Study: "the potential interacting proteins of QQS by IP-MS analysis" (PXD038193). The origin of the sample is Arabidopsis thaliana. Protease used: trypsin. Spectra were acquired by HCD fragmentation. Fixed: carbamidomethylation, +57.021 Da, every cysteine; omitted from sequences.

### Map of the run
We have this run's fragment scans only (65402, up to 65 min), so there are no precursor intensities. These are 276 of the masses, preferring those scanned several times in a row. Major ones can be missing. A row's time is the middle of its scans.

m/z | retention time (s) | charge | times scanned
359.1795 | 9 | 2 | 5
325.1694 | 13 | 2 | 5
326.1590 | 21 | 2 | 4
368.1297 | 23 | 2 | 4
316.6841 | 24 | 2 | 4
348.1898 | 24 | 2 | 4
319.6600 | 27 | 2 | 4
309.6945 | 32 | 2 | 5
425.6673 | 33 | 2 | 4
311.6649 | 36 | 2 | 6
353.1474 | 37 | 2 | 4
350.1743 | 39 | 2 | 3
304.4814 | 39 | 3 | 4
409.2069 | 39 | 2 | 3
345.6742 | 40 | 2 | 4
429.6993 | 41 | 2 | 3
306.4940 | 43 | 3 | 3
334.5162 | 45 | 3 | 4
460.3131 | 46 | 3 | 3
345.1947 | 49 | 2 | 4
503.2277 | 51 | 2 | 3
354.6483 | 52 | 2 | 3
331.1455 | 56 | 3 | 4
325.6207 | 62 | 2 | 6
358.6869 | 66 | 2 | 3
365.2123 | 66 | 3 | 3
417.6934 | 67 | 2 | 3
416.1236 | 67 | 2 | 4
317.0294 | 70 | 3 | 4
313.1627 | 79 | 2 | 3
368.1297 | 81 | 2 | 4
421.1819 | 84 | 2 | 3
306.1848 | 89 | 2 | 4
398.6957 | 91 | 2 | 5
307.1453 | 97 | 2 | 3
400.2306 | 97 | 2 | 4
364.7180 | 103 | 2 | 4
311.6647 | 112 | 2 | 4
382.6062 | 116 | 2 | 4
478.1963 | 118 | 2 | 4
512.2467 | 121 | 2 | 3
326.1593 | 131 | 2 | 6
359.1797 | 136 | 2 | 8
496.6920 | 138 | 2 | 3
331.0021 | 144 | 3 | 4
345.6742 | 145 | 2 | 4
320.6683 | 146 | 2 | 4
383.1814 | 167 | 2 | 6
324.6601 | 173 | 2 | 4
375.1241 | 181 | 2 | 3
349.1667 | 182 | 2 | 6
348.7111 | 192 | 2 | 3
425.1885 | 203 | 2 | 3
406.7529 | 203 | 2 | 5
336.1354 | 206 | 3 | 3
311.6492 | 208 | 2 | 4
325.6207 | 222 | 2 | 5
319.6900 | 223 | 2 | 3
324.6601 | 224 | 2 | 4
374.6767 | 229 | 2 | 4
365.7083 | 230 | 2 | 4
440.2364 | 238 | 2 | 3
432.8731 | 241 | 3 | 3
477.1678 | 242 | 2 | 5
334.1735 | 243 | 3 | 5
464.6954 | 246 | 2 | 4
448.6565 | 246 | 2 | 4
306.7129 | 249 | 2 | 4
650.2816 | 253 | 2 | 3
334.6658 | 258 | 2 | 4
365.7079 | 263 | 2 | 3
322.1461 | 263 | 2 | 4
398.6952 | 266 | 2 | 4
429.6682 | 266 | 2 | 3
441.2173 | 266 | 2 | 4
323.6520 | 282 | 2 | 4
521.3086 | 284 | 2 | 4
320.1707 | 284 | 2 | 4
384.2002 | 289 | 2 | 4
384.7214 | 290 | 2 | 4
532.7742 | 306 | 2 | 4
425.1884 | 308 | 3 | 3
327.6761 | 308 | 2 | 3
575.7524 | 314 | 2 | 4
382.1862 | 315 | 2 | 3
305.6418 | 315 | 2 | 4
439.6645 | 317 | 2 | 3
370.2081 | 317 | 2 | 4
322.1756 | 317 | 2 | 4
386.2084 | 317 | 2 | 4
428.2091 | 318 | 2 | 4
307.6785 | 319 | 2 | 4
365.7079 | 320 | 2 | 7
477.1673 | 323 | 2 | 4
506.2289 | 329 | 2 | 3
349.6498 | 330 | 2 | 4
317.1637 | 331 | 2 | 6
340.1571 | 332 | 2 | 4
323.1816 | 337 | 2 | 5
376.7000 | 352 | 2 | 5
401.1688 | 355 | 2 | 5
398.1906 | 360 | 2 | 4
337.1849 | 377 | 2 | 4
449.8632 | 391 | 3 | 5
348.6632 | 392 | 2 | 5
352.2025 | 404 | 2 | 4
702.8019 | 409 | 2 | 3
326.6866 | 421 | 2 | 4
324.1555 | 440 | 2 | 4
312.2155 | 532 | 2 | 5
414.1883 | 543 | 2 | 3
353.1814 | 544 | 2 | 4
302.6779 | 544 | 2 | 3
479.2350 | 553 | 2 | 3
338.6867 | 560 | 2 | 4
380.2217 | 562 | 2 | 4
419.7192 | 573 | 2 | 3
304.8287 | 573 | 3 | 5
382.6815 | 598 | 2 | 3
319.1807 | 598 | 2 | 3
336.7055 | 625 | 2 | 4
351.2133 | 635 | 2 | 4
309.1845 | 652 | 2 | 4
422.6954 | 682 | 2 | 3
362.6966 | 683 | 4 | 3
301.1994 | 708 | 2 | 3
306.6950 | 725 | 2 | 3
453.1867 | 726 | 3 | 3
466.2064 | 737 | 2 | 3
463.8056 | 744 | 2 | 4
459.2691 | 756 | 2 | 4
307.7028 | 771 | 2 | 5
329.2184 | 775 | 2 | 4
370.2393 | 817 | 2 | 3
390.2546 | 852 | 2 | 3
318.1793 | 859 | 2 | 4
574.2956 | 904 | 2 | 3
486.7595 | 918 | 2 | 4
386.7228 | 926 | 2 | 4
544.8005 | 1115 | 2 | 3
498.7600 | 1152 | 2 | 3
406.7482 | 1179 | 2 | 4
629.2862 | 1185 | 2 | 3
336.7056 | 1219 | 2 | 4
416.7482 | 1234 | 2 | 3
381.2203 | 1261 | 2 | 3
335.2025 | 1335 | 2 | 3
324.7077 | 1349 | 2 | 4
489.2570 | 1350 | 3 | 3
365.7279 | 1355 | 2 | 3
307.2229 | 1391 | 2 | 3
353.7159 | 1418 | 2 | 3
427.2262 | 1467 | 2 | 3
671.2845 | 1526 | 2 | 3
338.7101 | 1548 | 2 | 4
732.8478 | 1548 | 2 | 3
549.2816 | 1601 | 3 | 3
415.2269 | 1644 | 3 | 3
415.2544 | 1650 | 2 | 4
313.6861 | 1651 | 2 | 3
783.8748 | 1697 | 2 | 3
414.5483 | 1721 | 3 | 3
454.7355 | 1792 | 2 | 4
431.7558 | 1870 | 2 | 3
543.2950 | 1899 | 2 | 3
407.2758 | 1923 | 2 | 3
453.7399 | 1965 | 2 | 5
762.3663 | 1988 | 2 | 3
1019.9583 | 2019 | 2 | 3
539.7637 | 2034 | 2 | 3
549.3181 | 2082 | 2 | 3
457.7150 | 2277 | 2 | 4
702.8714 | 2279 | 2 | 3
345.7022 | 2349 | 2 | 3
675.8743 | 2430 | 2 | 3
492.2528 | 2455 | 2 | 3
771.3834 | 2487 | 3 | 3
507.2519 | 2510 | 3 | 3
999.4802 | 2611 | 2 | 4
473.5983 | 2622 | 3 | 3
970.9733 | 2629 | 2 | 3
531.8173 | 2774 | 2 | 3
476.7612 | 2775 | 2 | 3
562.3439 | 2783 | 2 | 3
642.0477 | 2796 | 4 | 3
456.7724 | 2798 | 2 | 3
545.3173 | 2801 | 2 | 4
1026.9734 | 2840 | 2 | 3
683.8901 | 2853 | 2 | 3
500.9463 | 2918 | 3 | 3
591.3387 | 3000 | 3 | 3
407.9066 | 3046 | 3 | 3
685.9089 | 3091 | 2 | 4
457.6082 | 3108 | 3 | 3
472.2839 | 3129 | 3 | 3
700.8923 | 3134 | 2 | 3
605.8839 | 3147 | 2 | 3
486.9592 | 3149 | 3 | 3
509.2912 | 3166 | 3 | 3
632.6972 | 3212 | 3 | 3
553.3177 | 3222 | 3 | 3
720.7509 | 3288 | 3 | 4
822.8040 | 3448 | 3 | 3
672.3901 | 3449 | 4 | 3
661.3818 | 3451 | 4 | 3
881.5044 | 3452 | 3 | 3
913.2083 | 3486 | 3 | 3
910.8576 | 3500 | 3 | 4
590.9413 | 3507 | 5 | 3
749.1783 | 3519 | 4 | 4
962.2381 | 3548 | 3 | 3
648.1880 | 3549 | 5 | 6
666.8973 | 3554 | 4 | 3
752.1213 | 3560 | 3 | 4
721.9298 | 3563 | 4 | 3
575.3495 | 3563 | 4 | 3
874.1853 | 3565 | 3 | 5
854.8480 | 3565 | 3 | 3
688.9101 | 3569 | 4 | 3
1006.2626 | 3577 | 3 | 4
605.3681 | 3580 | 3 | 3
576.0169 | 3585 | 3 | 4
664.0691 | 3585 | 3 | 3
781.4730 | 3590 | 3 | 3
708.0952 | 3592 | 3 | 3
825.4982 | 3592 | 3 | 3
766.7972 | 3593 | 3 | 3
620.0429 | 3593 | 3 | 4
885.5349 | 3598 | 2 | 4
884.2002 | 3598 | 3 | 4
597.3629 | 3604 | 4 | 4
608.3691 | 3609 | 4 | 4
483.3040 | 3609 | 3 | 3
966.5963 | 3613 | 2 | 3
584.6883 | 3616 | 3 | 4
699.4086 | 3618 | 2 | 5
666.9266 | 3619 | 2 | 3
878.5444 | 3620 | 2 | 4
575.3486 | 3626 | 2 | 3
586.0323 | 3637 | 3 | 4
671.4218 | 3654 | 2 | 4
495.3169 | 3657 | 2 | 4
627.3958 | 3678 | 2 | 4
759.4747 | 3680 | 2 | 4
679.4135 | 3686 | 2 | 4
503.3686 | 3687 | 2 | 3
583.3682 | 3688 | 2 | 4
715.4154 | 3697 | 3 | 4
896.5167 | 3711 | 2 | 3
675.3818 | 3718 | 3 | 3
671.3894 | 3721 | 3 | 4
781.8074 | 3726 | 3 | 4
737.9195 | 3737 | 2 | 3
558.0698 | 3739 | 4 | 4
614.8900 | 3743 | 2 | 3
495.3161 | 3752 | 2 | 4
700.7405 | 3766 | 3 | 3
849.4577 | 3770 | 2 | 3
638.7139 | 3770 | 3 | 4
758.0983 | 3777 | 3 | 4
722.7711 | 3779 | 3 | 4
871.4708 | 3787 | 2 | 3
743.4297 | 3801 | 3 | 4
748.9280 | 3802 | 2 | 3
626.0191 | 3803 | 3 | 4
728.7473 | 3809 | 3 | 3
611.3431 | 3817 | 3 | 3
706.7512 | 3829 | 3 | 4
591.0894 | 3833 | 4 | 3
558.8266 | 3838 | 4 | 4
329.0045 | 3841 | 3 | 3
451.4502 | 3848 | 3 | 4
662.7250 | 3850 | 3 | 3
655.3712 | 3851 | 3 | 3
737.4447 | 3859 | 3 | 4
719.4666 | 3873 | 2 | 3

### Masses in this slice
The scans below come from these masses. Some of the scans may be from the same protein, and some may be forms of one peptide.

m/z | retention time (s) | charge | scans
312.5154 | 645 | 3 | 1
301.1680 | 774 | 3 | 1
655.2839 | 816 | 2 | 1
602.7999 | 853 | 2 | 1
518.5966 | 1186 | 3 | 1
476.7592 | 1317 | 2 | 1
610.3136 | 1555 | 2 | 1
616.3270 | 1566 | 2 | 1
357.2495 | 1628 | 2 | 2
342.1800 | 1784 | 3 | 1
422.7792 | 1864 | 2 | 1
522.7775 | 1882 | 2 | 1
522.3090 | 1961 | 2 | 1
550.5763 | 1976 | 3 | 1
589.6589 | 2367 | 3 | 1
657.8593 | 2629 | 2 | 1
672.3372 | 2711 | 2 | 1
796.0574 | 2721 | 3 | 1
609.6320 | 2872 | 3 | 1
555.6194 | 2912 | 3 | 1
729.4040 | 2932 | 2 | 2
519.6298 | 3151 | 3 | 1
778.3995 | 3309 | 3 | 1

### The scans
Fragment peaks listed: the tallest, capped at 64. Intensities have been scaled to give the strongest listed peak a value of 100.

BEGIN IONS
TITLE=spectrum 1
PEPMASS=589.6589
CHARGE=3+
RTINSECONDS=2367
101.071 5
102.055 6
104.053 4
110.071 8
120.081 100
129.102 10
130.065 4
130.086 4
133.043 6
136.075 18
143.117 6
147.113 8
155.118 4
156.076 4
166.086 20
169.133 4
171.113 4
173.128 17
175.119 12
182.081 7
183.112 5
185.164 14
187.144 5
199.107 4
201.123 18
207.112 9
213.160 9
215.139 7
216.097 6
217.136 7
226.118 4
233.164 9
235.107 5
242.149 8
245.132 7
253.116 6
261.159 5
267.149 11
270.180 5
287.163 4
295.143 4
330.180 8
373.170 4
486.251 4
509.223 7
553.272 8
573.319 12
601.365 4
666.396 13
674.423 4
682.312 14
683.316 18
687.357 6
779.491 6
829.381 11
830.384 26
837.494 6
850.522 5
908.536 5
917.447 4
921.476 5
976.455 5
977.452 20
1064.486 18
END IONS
ID: RPEVIAIATENPMAVR (prob. 0.90)
Fragment ions:
Imm-E: 102.055
Imm-M: 104.053
y1: 175.119
y5(2+): 287.163
y5: 573.319
b6: 666.396
y6: 687.357
b7: 779.491
b8: 850.522
y8: 917.447

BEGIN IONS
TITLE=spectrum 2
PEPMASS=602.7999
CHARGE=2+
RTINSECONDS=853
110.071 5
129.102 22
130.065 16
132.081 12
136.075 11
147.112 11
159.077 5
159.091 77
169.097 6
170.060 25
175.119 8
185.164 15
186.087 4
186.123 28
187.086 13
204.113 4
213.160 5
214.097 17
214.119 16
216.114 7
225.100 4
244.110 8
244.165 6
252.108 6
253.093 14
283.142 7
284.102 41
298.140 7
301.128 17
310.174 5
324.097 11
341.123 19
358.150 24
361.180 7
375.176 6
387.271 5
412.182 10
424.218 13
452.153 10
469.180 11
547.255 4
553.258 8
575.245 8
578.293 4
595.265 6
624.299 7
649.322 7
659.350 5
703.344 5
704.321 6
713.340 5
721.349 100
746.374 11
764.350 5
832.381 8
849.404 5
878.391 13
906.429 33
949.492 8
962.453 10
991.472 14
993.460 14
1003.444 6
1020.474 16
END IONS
ID: NVLNDAAASSSR (prob. 0.90)
Fragment ions:
y1: 175.119
a2: 186.123
b2: 214.119
b3-NH3: 310.174
b4-NH3: 424.218
y6: 578.293
y7: 649.322
y8: 764.350
y9: 878.391
y10: 991.472

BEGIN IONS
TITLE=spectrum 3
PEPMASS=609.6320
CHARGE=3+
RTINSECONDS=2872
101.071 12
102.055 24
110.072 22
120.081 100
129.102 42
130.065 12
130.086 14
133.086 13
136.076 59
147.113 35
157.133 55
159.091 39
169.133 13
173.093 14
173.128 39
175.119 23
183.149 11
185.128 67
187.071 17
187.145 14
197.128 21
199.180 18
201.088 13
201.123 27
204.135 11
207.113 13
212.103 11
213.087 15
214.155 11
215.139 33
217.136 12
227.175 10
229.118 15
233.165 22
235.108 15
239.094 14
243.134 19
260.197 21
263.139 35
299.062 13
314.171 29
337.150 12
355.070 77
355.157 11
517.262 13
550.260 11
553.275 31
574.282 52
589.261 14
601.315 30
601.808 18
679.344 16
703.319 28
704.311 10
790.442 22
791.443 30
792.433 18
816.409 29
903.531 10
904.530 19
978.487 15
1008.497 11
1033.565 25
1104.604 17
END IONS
ID: EAATYAFGSILEGPSADK (prob. 0.90)
Fragment ions:
a1: 102.055
Imm-F: 120.081
y1-H2O: 129.102
y1-NH3: 130.086
Imm-Y: 136.076
y1: 147.113
a2: 173.093
b2: 201.088
b4-H2O: 355.157
y5: 517.262
y6: 574.282
b6-H2O: 589.261
y12-H2O(2+): 601.808
y7: 703.319
y8: 816.409

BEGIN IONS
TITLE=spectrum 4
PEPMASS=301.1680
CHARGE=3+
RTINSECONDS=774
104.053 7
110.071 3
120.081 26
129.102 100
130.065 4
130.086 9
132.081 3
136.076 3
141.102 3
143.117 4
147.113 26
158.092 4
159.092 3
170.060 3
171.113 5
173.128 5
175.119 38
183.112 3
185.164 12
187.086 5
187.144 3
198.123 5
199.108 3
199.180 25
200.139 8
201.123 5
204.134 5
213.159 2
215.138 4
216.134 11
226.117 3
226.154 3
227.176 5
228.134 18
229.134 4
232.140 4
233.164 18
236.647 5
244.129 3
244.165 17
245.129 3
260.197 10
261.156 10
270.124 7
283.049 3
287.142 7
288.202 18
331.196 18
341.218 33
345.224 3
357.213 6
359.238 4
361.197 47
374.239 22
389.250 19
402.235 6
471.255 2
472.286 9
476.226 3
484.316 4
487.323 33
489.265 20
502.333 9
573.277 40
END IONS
ID: ISKPDWR (prob. 0.98)
Fragment ions:
y1-NH3: 158.092
Imm-W: 159.092
a2: 173.128
y1: 175.119
b2-H2O: 183.112
b2: 201.123
y4(2+): 287.142
y2: 361.197
y3: 476.226
y4: 573.277

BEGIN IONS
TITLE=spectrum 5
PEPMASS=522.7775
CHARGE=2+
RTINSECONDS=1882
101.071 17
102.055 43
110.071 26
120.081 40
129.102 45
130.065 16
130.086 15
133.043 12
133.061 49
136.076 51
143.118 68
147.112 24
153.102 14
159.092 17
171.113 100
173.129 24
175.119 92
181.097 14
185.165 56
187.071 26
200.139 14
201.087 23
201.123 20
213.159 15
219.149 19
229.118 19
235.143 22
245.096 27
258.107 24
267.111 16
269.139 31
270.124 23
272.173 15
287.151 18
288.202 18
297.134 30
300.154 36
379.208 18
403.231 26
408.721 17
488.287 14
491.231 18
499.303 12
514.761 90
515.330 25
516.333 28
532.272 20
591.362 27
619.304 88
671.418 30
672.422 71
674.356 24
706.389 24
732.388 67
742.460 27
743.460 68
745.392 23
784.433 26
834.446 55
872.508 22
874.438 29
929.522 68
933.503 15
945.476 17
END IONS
ID: VAEAWEALR (prob. 0.99)
Fragment ions:
Imm-E: 102.055
a2: 143.118
b2-H2O: 153.102
Imm-W: 159.092
b2: 171.113
y1: 175.119
y2: 288.202
b3: 300.154
y4: 488.287
y5: 674.356
y6: 745.392
y7: 874.438
y8: 945.476

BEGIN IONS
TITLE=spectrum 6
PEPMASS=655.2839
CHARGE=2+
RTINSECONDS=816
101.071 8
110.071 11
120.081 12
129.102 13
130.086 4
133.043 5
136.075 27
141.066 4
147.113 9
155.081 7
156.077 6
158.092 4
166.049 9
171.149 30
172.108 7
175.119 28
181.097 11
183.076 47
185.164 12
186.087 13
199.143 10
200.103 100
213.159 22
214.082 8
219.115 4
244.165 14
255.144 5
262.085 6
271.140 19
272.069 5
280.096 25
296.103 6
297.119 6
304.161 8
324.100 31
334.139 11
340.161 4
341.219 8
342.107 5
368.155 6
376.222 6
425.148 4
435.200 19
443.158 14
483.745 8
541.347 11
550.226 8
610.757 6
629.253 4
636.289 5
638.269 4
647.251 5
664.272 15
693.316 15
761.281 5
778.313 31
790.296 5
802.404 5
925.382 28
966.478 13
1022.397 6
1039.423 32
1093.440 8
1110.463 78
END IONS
ID: AQANFNNDMER (prob. 0.99)
Fragment ions:
Imm-Q: 101.071
Imm-F: 120.081
y1-NH3: 158.092
a2: 172.108
y1: 175.119
b2-NH3: 183.076
int AN: 186.087
b2: 200.103
b3: 271.140
y2: 304.161
b4-NH3: 368.155
y3: 435.200
y4: 550.226
y10-H2O(2+): 610.757
y5: 664.272
y6-NH3: 761.281
y6: 778.313
y7: 925.382
y8-NH3: 1022.397
y8: 1039.423
y9-NH3: 1093.440
y9: 1110.463

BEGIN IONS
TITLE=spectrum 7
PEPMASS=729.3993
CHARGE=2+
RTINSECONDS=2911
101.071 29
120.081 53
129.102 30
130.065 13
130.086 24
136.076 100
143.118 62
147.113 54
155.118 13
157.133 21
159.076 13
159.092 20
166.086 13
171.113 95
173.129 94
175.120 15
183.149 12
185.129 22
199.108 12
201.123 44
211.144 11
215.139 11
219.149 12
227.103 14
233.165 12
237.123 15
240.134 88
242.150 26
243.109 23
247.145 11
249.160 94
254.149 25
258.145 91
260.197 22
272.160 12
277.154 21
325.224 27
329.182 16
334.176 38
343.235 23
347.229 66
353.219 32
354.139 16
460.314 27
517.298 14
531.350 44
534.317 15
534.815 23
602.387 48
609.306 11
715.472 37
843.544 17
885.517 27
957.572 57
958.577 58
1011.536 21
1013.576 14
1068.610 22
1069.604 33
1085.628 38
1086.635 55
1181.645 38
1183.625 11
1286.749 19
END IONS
ID: YIGLTDSYLSVVK (prob. 0.90)
Fragment ions:
y1-H2O: 129.102
y1-NH3: 130.086
Imm-Y: 136.076
y1: 147.113
a2: 249.160
b2: 277.154
b3: 334.176
y9: 1011.536
y11: 1181.645
Probable second peptide in the scan: VASIQNQLAALSLK (2+), giving b2 171.113, b3 258.145, y2 260.197, y3 347.229, y4 460.314, y5 531.350, y6 602.387, y7 715.472, y9 957.572, y10 1085.628

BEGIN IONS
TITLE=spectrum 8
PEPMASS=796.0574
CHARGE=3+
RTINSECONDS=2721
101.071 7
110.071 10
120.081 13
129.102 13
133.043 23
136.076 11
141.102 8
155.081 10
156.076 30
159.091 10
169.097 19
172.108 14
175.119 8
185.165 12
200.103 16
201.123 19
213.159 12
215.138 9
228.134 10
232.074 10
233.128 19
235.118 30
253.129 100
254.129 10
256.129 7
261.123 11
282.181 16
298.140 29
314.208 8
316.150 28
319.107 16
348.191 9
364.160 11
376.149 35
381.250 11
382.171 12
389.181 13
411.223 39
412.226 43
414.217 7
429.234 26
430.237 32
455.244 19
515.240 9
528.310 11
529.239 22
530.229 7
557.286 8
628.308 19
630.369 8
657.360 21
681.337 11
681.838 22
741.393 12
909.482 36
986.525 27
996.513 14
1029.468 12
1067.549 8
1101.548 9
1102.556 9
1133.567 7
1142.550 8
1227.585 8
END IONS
ID: QAESNKPYGAICASPALVFEPH (prob. 0.99)
Fragment ions:
a1: 101.071
Imm-H: 110.071
Imm-F: 120.081
Imm-C(cam): 133.043
Imm-Y: 136.076
y1: 156.076
a2: 172.108
b2: 200.103
y2-H2O: 235.118
y2: 253.129
int ASP: 256.129
int PAL: 282.181
int CAS: 319.107
y3-H2O: 364.160
int PALV: 381.250
y3: 382.171
int PYGA: 389.181
y8(2+): 455.244
y4: 529.239
y5: 628.308
int PALVFE: 657.360
y6: 741.393
y8: 909.482
y9: 996.513
b10-NH3: 1029.468
y10: 1067.549
b11-NH3: 1142.550
y11: 1227.585

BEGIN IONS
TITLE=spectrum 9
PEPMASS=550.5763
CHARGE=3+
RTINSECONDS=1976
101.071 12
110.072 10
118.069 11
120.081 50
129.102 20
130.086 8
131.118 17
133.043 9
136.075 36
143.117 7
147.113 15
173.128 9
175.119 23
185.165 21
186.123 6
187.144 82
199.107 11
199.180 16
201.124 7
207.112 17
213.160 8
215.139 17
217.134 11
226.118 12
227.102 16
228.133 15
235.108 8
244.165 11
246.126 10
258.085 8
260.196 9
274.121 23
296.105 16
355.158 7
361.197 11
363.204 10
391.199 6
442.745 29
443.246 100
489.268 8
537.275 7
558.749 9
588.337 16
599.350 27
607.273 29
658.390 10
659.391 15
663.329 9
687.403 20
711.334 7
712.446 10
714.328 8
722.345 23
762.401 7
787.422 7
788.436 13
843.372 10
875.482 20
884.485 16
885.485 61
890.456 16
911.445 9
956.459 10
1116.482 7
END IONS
ID: ICYPCIESHEWR (prob. 0.99)
Fragment ions:
Imm-H: 110.072
Imm-C(cam): 133.043
Imm-Y: 136.075
y1: 175.119
a2: 246.126
b2: 274.121
y2: 361.197
y8(2+): 558.749
y9(2+): 607.273
y5: 714.328
y6: 843.372
y7: 956.459
y8: 1116.482

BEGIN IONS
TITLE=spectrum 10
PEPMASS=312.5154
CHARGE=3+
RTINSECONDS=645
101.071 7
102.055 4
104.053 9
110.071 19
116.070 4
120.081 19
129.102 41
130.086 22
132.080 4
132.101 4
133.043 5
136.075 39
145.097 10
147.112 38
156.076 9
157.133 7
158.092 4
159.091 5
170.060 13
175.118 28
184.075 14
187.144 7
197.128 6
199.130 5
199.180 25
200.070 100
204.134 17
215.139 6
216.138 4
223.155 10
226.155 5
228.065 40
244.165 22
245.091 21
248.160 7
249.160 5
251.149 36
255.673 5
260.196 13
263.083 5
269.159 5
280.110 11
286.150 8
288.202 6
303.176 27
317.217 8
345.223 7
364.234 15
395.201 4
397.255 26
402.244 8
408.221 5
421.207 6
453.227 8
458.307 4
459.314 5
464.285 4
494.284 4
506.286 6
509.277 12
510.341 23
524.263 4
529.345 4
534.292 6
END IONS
ID: KYELVQR (prob. 0.90)
Fragment ions:
Imm-Q: 101.071
Imm-E: 102.055
Imm-Y: 136.075
y1-NH3: 158.092
y1: 175.118
y2-NH3: 286.150
y2: 303.176
y3: 402.244
b3: 421.207
b4: 534.292

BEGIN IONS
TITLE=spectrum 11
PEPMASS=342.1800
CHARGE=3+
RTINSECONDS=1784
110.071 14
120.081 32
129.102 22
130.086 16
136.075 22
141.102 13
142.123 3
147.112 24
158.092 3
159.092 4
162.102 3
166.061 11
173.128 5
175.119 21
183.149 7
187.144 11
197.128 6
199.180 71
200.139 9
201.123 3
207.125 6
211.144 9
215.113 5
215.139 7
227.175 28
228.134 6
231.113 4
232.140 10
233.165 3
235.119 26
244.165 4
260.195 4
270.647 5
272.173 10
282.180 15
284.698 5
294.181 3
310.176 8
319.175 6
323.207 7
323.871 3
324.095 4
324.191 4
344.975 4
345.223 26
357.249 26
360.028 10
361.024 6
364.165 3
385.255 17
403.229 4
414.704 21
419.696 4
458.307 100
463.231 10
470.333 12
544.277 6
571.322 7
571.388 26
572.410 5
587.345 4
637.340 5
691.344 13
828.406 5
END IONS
ID: VPHFSFYK (prob. 0.99)
Fragment ions:
Imm-H: 110.071
Imm-F: 120.081
y1-H2O: 129.102
y1-NH3: 130.086
Imm-Y: 136.075
y1: 147.112
b2: 197.128
y2: 310.176
y6(2+): 414.704
y7(2+): 463.231
y4: 544.277
y5: 691.344
y6: 828.406

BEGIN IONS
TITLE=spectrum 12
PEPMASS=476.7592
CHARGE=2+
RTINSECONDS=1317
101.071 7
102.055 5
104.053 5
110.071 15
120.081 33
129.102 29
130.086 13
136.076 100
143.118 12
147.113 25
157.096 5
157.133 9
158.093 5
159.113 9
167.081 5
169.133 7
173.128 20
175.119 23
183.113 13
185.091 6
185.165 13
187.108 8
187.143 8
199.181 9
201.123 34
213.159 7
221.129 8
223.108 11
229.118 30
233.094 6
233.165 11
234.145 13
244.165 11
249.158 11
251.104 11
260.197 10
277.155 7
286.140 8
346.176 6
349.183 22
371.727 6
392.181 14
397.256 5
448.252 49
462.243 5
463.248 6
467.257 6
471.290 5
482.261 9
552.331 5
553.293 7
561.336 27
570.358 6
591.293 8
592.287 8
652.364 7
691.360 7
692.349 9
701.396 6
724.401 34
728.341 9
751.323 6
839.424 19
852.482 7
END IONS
ID: LDYLVSSR (prob. 0.99)
Fragment ions:
Imm-Y: 136.076
y1-NH3: 158.093
int VS-CO: 159.113
y1: 175.119
int LV-CO: 185.165
int VS: 187.108
a2: 201.123
int LV: 213.159
b2: 229.118
int YL-CO: 249.158
int YL: 277.155
y3: 349.183
b3: 392.181
y4: 448.252
y5: 561.336
b6: 691.360
y6: 724.401
y7: 839.424

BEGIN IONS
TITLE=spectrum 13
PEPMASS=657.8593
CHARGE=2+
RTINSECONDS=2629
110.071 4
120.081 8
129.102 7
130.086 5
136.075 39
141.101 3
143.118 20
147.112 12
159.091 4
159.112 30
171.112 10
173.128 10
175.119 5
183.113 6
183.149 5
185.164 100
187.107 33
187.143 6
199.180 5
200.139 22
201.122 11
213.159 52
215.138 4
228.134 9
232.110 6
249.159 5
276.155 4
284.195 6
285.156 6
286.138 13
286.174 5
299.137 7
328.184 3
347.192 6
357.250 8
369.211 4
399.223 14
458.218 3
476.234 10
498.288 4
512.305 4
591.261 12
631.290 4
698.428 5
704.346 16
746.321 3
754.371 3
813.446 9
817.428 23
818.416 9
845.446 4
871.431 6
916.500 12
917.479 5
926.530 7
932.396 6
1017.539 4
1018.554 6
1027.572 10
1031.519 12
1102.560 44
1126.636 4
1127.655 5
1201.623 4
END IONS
ID: LVADVLLDEAEK (prob. 0.99)
Fragment ions:
y1-H2O: 129.102
y1-NH3: 130.086
int VA-CO: 143.118
y1: 147.112
int VA: 171.112
a2: 185.164
b2: 213.159
y2: 276.155
b3: 284.195
int VAD: 286.138
int DVL: 328.184
y3: 347.192
b4: 399.223
y4-H2O: 458.218
y4: 476.234
b5: 498.288
y5: 591.261
y6: 704.346
y7: 817.428
y8: 916.500
y9: 1031.519
y10: 1102.560
y11: 1201.623
Probable second peptide in the scan: SVVTLDLNNPLK (2+), giving b2 187.107, b3 286.174, y3 357.250, y7 813.446, y8 926.530, y9 1027.572, y10 1126.636

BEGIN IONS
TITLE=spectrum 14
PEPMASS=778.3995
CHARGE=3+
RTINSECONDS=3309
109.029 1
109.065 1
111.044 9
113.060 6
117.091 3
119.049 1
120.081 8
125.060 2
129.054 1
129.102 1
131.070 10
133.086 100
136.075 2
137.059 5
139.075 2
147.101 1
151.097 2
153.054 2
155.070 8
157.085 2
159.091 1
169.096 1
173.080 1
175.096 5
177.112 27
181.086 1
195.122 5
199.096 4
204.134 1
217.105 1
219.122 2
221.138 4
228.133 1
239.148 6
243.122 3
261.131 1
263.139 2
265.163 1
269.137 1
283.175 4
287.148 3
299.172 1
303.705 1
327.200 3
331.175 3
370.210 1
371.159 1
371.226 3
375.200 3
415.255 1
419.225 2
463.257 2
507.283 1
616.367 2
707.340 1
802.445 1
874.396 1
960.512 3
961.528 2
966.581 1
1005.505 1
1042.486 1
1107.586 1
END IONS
ID: LNAAICCAPALAFGTWGLLEGK (prob. 0.90)
Fragment ions:
Imm-F: 120.081
y1-H2O: 129.102
Imm-W: 159.091
y2: 204.134
b2: 228.133
b3: 299.172
b4: 370.210
y6: 616.367
y7: 802.445
b8: 874.396
y9: 960.512
b10: 1042.486
y10: 1107.586

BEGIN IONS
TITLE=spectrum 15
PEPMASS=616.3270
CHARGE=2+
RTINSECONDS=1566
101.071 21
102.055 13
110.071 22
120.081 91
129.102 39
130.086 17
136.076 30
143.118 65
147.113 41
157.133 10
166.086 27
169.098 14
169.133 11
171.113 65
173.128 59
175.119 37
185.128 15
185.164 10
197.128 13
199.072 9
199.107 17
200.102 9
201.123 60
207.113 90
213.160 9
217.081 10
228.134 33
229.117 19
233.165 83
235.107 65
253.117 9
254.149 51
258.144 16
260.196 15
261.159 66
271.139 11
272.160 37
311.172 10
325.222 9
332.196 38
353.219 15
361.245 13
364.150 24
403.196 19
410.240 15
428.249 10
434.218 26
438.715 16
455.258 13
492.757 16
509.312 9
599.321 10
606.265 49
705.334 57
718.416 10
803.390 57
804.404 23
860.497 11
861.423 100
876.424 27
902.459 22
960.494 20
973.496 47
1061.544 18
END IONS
ID: AVTVGVVGDVCR (prob. 0.99)
Fragment ions:
a2: 143.118
b2: 171.113
y1: 175.119
b3-H2O: 254.149
int TVG: 258.144
b3: 272.160
b4-H2O: 353.219
b5-H2O: 410.240
b5: 428.249
y3: 434.218
b6-H2O: 509.312
y5: 606.265
y6: 705.334
y7: 804.404
y8: 861.423
y9: 960.494
y10: 1061.544

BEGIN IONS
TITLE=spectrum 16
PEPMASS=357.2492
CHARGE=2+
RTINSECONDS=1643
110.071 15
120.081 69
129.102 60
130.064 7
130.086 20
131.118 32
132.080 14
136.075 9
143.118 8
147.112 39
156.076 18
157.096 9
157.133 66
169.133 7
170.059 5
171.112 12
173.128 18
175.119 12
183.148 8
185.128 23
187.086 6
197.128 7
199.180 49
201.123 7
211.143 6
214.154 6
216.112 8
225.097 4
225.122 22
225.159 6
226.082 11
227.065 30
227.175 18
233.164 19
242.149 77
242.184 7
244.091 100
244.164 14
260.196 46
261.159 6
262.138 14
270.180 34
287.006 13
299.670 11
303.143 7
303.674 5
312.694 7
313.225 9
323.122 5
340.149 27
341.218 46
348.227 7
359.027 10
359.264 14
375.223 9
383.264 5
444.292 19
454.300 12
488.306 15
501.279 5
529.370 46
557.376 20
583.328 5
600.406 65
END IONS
ID: LAGLVLK (prob. 0.99)
Fragment ions:
y1-H2O: 129.102
y1-NH3: 130.086
y1: 147.112
a2: 157.133
b2: 185.128
a3: 214.154
b3: 242.149
y2-H2O: 242.184
y2: 260.196
int GLV: 270.180
int AGLV: 341.218
y3: 359.264
int GLVL: 383.264
b5: 454.300
y5: 529.370
y6: 600.406

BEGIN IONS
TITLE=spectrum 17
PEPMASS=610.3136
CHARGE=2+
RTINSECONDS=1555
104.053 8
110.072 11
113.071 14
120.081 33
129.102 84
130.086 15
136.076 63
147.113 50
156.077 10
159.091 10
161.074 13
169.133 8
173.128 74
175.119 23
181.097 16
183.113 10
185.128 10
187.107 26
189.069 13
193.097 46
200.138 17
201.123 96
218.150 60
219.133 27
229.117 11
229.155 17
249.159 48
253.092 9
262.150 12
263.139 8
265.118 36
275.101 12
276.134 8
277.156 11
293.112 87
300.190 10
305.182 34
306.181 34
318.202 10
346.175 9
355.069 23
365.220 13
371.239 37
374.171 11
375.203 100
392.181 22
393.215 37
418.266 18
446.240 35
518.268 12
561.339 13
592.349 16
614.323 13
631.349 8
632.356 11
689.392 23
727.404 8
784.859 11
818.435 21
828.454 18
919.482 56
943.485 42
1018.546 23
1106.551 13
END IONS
ID: IYDTLQDPVR (prob. 0.90)
Fragment ions:
Imm-Y: 136.076
y1: 175.119
a2: 249.159
b2: 277.156
y3: 371.239
b3-H2O: 374.171
b3: 392.181
y5: 614.323
y6: 727.404
y7: 828.454
y8: 943.485
y9: 1106.551

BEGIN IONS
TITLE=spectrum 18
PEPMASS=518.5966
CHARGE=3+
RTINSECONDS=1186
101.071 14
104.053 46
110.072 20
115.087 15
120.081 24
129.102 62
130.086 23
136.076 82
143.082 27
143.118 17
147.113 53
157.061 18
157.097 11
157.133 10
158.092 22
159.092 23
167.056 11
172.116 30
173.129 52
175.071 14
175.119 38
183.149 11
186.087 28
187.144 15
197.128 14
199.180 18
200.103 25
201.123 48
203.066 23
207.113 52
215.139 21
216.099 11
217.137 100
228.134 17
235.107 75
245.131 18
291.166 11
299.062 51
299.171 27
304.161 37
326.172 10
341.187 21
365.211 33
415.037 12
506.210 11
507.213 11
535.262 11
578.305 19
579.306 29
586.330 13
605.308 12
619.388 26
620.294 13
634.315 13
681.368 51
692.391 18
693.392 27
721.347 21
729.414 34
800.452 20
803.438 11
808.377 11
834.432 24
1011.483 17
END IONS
ID: MLNALTNDPSNHVK (prob. 0.75); or something else (prob. 0.25)
Fragment ions:
Imm-M: 104.053
Imm-H: 110.072
y1-H2O: 129.102
y1-NH3: 130.086
y1: 147.113
a2: 217.137
b2: 245.131
int LNA: 299.171
y6(2+): 341.187
int PSNHV: 535.262
y6: 681.368
y9: 1011.483

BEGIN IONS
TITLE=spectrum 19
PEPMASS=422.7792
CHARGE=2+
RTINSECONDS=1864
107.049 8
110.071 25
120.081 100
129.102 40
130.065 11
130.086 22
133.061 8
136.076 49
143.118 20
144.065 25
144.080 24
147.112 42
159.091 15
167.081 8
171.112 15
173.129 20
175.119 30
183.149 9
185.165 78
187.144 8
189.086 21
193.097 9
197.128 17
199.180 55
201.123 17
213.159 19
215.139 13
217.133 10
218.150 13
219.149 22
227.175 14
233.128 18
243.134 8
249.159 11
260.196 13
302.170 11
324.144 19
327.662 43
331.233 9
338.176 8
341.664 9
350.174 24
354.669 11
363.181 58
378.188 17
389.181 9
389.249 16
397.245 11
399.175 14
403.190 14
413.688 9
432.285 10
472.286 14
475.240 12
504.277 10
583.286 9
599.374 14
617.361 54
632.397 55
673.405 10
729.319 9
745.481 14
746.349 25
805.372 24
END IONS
ID: VLSLTLAK (prob. 0.90); or LVTSLLAK (prob. 0.10)
Fragment ions, taking the likeliest candidate:
y1-H2O: 129.102
y1-NH3: 130.086
y1: 147.112
a2: 185.165
y2-NH3: 201.123
b2: 213.159
y2: 218.150
int SLT: 302.170
y3: 331.233
y4: 432.285
y6: 632.397
y7: 745.481

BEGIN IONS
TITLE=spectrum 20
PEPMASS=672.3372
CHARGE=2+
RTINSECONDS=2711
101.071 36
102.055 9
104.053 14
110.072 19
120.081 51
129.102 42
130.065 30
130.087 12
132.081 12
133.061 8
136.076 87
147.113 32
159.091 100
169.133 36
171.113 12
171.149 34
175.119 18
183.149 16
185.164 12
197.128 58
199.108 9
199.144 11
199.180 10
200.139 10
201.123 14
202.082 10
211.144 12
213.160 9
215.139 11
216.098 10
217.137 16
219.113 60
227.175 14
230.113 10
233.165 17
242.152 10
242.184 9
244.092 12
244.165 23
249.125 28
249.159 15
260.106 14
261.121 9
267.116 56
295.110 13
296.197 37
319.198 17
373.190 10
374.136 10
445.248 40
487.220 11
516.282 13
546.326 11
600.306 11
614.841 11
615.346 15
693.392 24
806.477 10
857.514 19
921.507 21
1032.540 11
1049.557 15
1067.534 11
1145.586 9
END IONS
ID: YMQDIFNITAK (prob. 0.99)
Fragment ions:
Imm-Q: 101.071
Imm-M: 104.053
Imm-F: 120.081
y1-H2O: 129.102
y1-NH3: 130.087
Imm-Y: 136.076
y1: 147.113
y2-H2O: 200.139
y2-NH3: 201.123
a2: 267.116
b2: 295.110
y3: 319.198
y9-H2O(2+): 516.282
y5: 546.326
y6: 693.392
y7: 806.477
y8: 921.507
y9-NH3: 1032.540
y9: 1049.557

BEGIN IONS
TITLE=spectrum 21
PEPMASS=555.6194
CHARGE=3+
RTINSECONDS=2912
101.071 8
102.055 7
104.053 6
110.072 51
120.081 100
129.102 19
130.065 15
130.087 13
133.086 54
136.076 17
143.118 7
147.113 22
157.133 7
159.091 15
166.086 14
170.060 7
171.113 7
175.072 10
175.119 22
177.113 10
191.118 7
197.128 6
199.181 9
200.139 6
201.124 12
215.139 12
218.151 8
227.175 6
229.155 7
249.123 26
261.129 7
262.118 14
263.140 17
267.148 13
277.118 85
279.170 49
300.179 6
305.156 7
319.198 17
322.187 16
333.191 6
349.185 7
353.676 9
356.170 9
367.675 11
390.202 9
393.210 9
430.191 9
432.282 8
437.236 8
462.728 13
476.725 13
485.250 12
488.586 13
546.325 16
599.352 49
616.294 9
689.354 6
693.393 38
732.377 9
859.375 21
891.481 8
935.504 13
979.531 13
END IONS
Relative to scan 20, the neutral mass is about 321.18 Da heavier. Shared peaks include that scan's y1, y3, y5 and y6. Shifted by that mass: scan 20's b2 to 616.294 (b5 here).
ID: LAHYMQDIFNITAK (prob. 0.99)
Fragment ions:
Imm-Q: 101.071
Imm-M: 104.053
Imm-H: 110.072
Imm-F: 120.081
y1-H2O: 129.102
y1-NH3: 130.087
Imm-Y: 136.076
y1: 147.113
a2: 157.133
y2-H2O: 200.139
y2-NH3: 201.124
y2: 218.151
y3: 319.198
b3: 322.187
b7(2+): 430.191
y4: 432.282
b4: 485.250
y5: 546.325
b5: 616.294
y6: 693.393
b7: 859.375

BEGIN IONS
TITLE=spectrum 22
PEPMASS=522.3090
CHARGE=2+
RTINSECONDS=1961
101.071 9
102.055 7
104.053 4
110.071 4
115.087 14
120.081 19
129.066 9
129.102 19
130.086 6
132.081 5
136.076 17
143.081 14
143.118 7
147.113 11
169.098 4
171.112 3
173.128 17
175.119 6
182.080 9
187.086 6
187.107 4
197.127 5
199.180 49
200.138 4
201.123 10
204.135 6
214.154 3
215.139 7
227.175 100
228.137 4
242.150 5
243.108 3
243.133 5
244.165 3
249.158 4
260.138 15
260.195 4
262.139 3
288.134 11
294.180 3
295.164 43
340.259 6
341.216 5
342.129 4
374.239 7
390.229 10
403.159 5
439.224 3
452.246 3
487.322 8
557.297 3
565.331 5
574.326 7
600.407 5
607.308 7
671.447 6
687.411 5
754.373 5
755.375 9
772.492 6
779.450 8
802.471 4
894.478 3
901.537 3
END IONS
ID: AAETALLNLK (prob. 0.90)
Fragment ions:
Imm-E: 102.055
a2: 115.087
y1-H2O: 129.102
y1-NH3: 130.086
b2: 143.081
y1: 147.113
y2: 260.195
y3: 374.239
y4: 487.322
b6: 557.297
y5: 600.407
y6: 671.447
y7: 772.492
y8: 901.537

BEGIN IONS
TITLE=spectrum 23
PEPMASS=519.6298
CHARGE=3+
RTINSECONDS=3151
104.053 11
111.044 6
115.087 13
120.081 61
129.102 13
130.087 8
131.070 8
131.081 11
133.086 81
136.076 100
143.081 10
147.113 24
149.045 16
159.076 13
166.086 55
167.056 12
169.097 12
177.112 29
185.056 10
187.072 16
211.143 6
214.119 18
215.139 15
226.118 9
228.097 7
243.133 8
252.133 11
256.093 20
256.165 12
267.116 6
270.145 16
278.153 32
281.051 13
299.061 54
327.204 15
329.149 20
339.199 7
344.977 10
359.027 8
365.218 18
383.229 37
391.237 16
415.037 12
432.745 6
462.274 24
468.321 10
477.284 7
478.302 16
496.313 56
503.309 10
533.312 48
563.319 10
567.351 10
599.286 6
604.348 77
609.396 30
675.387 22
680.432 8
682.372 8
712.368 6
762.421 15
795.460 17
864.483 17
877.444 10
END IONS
ID: IPATLIADSAAAALMK (prob. 0.99)
Fragment ions:
Imm-M: 104.053
y1-H2O: 129.102
y1-NH3: 130.087
y1: 147.113
b2: 211.143
int AAA: 214.119
int PAT-H2O: 252.133
int AAL: 256.165
int PAT: 270.145
y2: 278.153
int AAAL: 327.204
b4-H2O: 365.218
b4: 383.229
y3: 391.237
y4: 462.274
a5: 468.321
b5-H2O: 478.302
b5: 496.313
y5: 533.312
int PATLIA: 567.351
y6: 604.348
b6: 609.396
y7: 675.387
b7: 680.432
y8: 762.421
b8: 795.460
b9-H2O: 864.483
y9: 877.444

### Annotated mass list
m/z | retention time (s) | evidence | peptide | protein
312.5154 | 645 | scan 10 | KYELVQR | KPNB1
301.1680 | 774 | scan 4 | ISKPDWR | KPNB1
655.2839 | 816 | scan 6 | AQANFNNDMER | KPNB1
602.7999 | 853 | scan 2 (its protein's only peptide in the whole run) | NVLNDAAASSSR | I-2 (rests on one peptide)
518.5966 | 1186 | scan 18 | MLNALTNDPSNHVK (uncertain) | KPNB1, if the peptide is right
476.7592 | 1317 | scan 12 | LDYLVSSR | At2g05830
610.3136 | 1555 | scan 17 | IYDTLQDPVR | CTP synthase (A0A5S9XBQ0)
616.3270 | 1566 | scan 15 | AVTVGVVGDVCR | KPNB1
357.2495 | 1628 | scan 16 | LAGLVLK | KPNB1
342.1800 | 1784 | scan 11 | VPHFSFYK | CDSP32
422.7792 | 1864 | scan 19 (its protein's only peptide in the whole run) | VLSLTLAK | UAH (rests on one peptide)
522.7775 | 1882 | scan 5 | VAEAWEALR | CINV2
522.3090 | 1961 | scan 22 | AAETALLNLK | hypothetical protein (A0A384LFU6)
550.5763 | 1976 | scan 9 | ICYPCIESHEWR | CINV2
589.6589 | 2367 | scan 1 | RPEVIAIATENPMAVR | RNJ
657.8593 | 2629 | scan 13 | LVADVLLDEAEK | DJ1B
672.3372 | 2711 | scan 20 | YMQDIFNITAK | KPNB1
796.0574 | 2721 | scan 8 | QAESNKPYGAICASPALVFEPH | DJ1B
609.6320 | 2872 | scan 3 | EAATYAFGSILEGPSADK | KPNB1
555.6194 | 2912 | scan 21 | LAHYMQDIFNITAK | KPNB1
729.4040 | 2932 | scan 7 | YIGLTDSYLSVVK | a variant or close relative of CTP synthase (A0A5S9XBQ0)
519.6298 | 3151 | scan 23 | IPATLIADSAAAALMK | At2g05830
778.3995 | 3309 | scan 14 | LNAAICCAPALAFGTWGLLEGK | DJ1B

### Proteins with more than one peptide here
- Scans 3, 4, 6, 10, 15, 16, 20 and 21: 8 peptides of Importin subunit beta-1 (KPNB1, Q9FJD4). These scans cover residues 58-64, 75-81, 207-217, 254-267, 376-382, 385-402 and 666-677 of its 870 residues. Scan 18 may belong here too.
- Scans 5 and 9: 2 peptides of Alkaline/neutral invertase CINV2 (CINV2, Q67XD9). These scans cover residues 93-101 and 428-439 of its 558 residues.
- Scans 7 and 17: 2 peptides of CTP synthase (C24_LOCUS12424, A0A5S9XBQ0) or of its close relatives.
- Scans 8, 13 and 14: 3 peptides of Protein DJ-1 homolog B (DJ1B, Q9MAH3). These scans cover residues 149-170, 306-317 and 348-369 of its 438 residues.
- Scans 12 and 23: 2 peptides of Methylthioribose-1-phosphate isomerase (At2g05830, Q9ZUG4). These scans cover residues 90-97 and 226-241 of its 374 residues.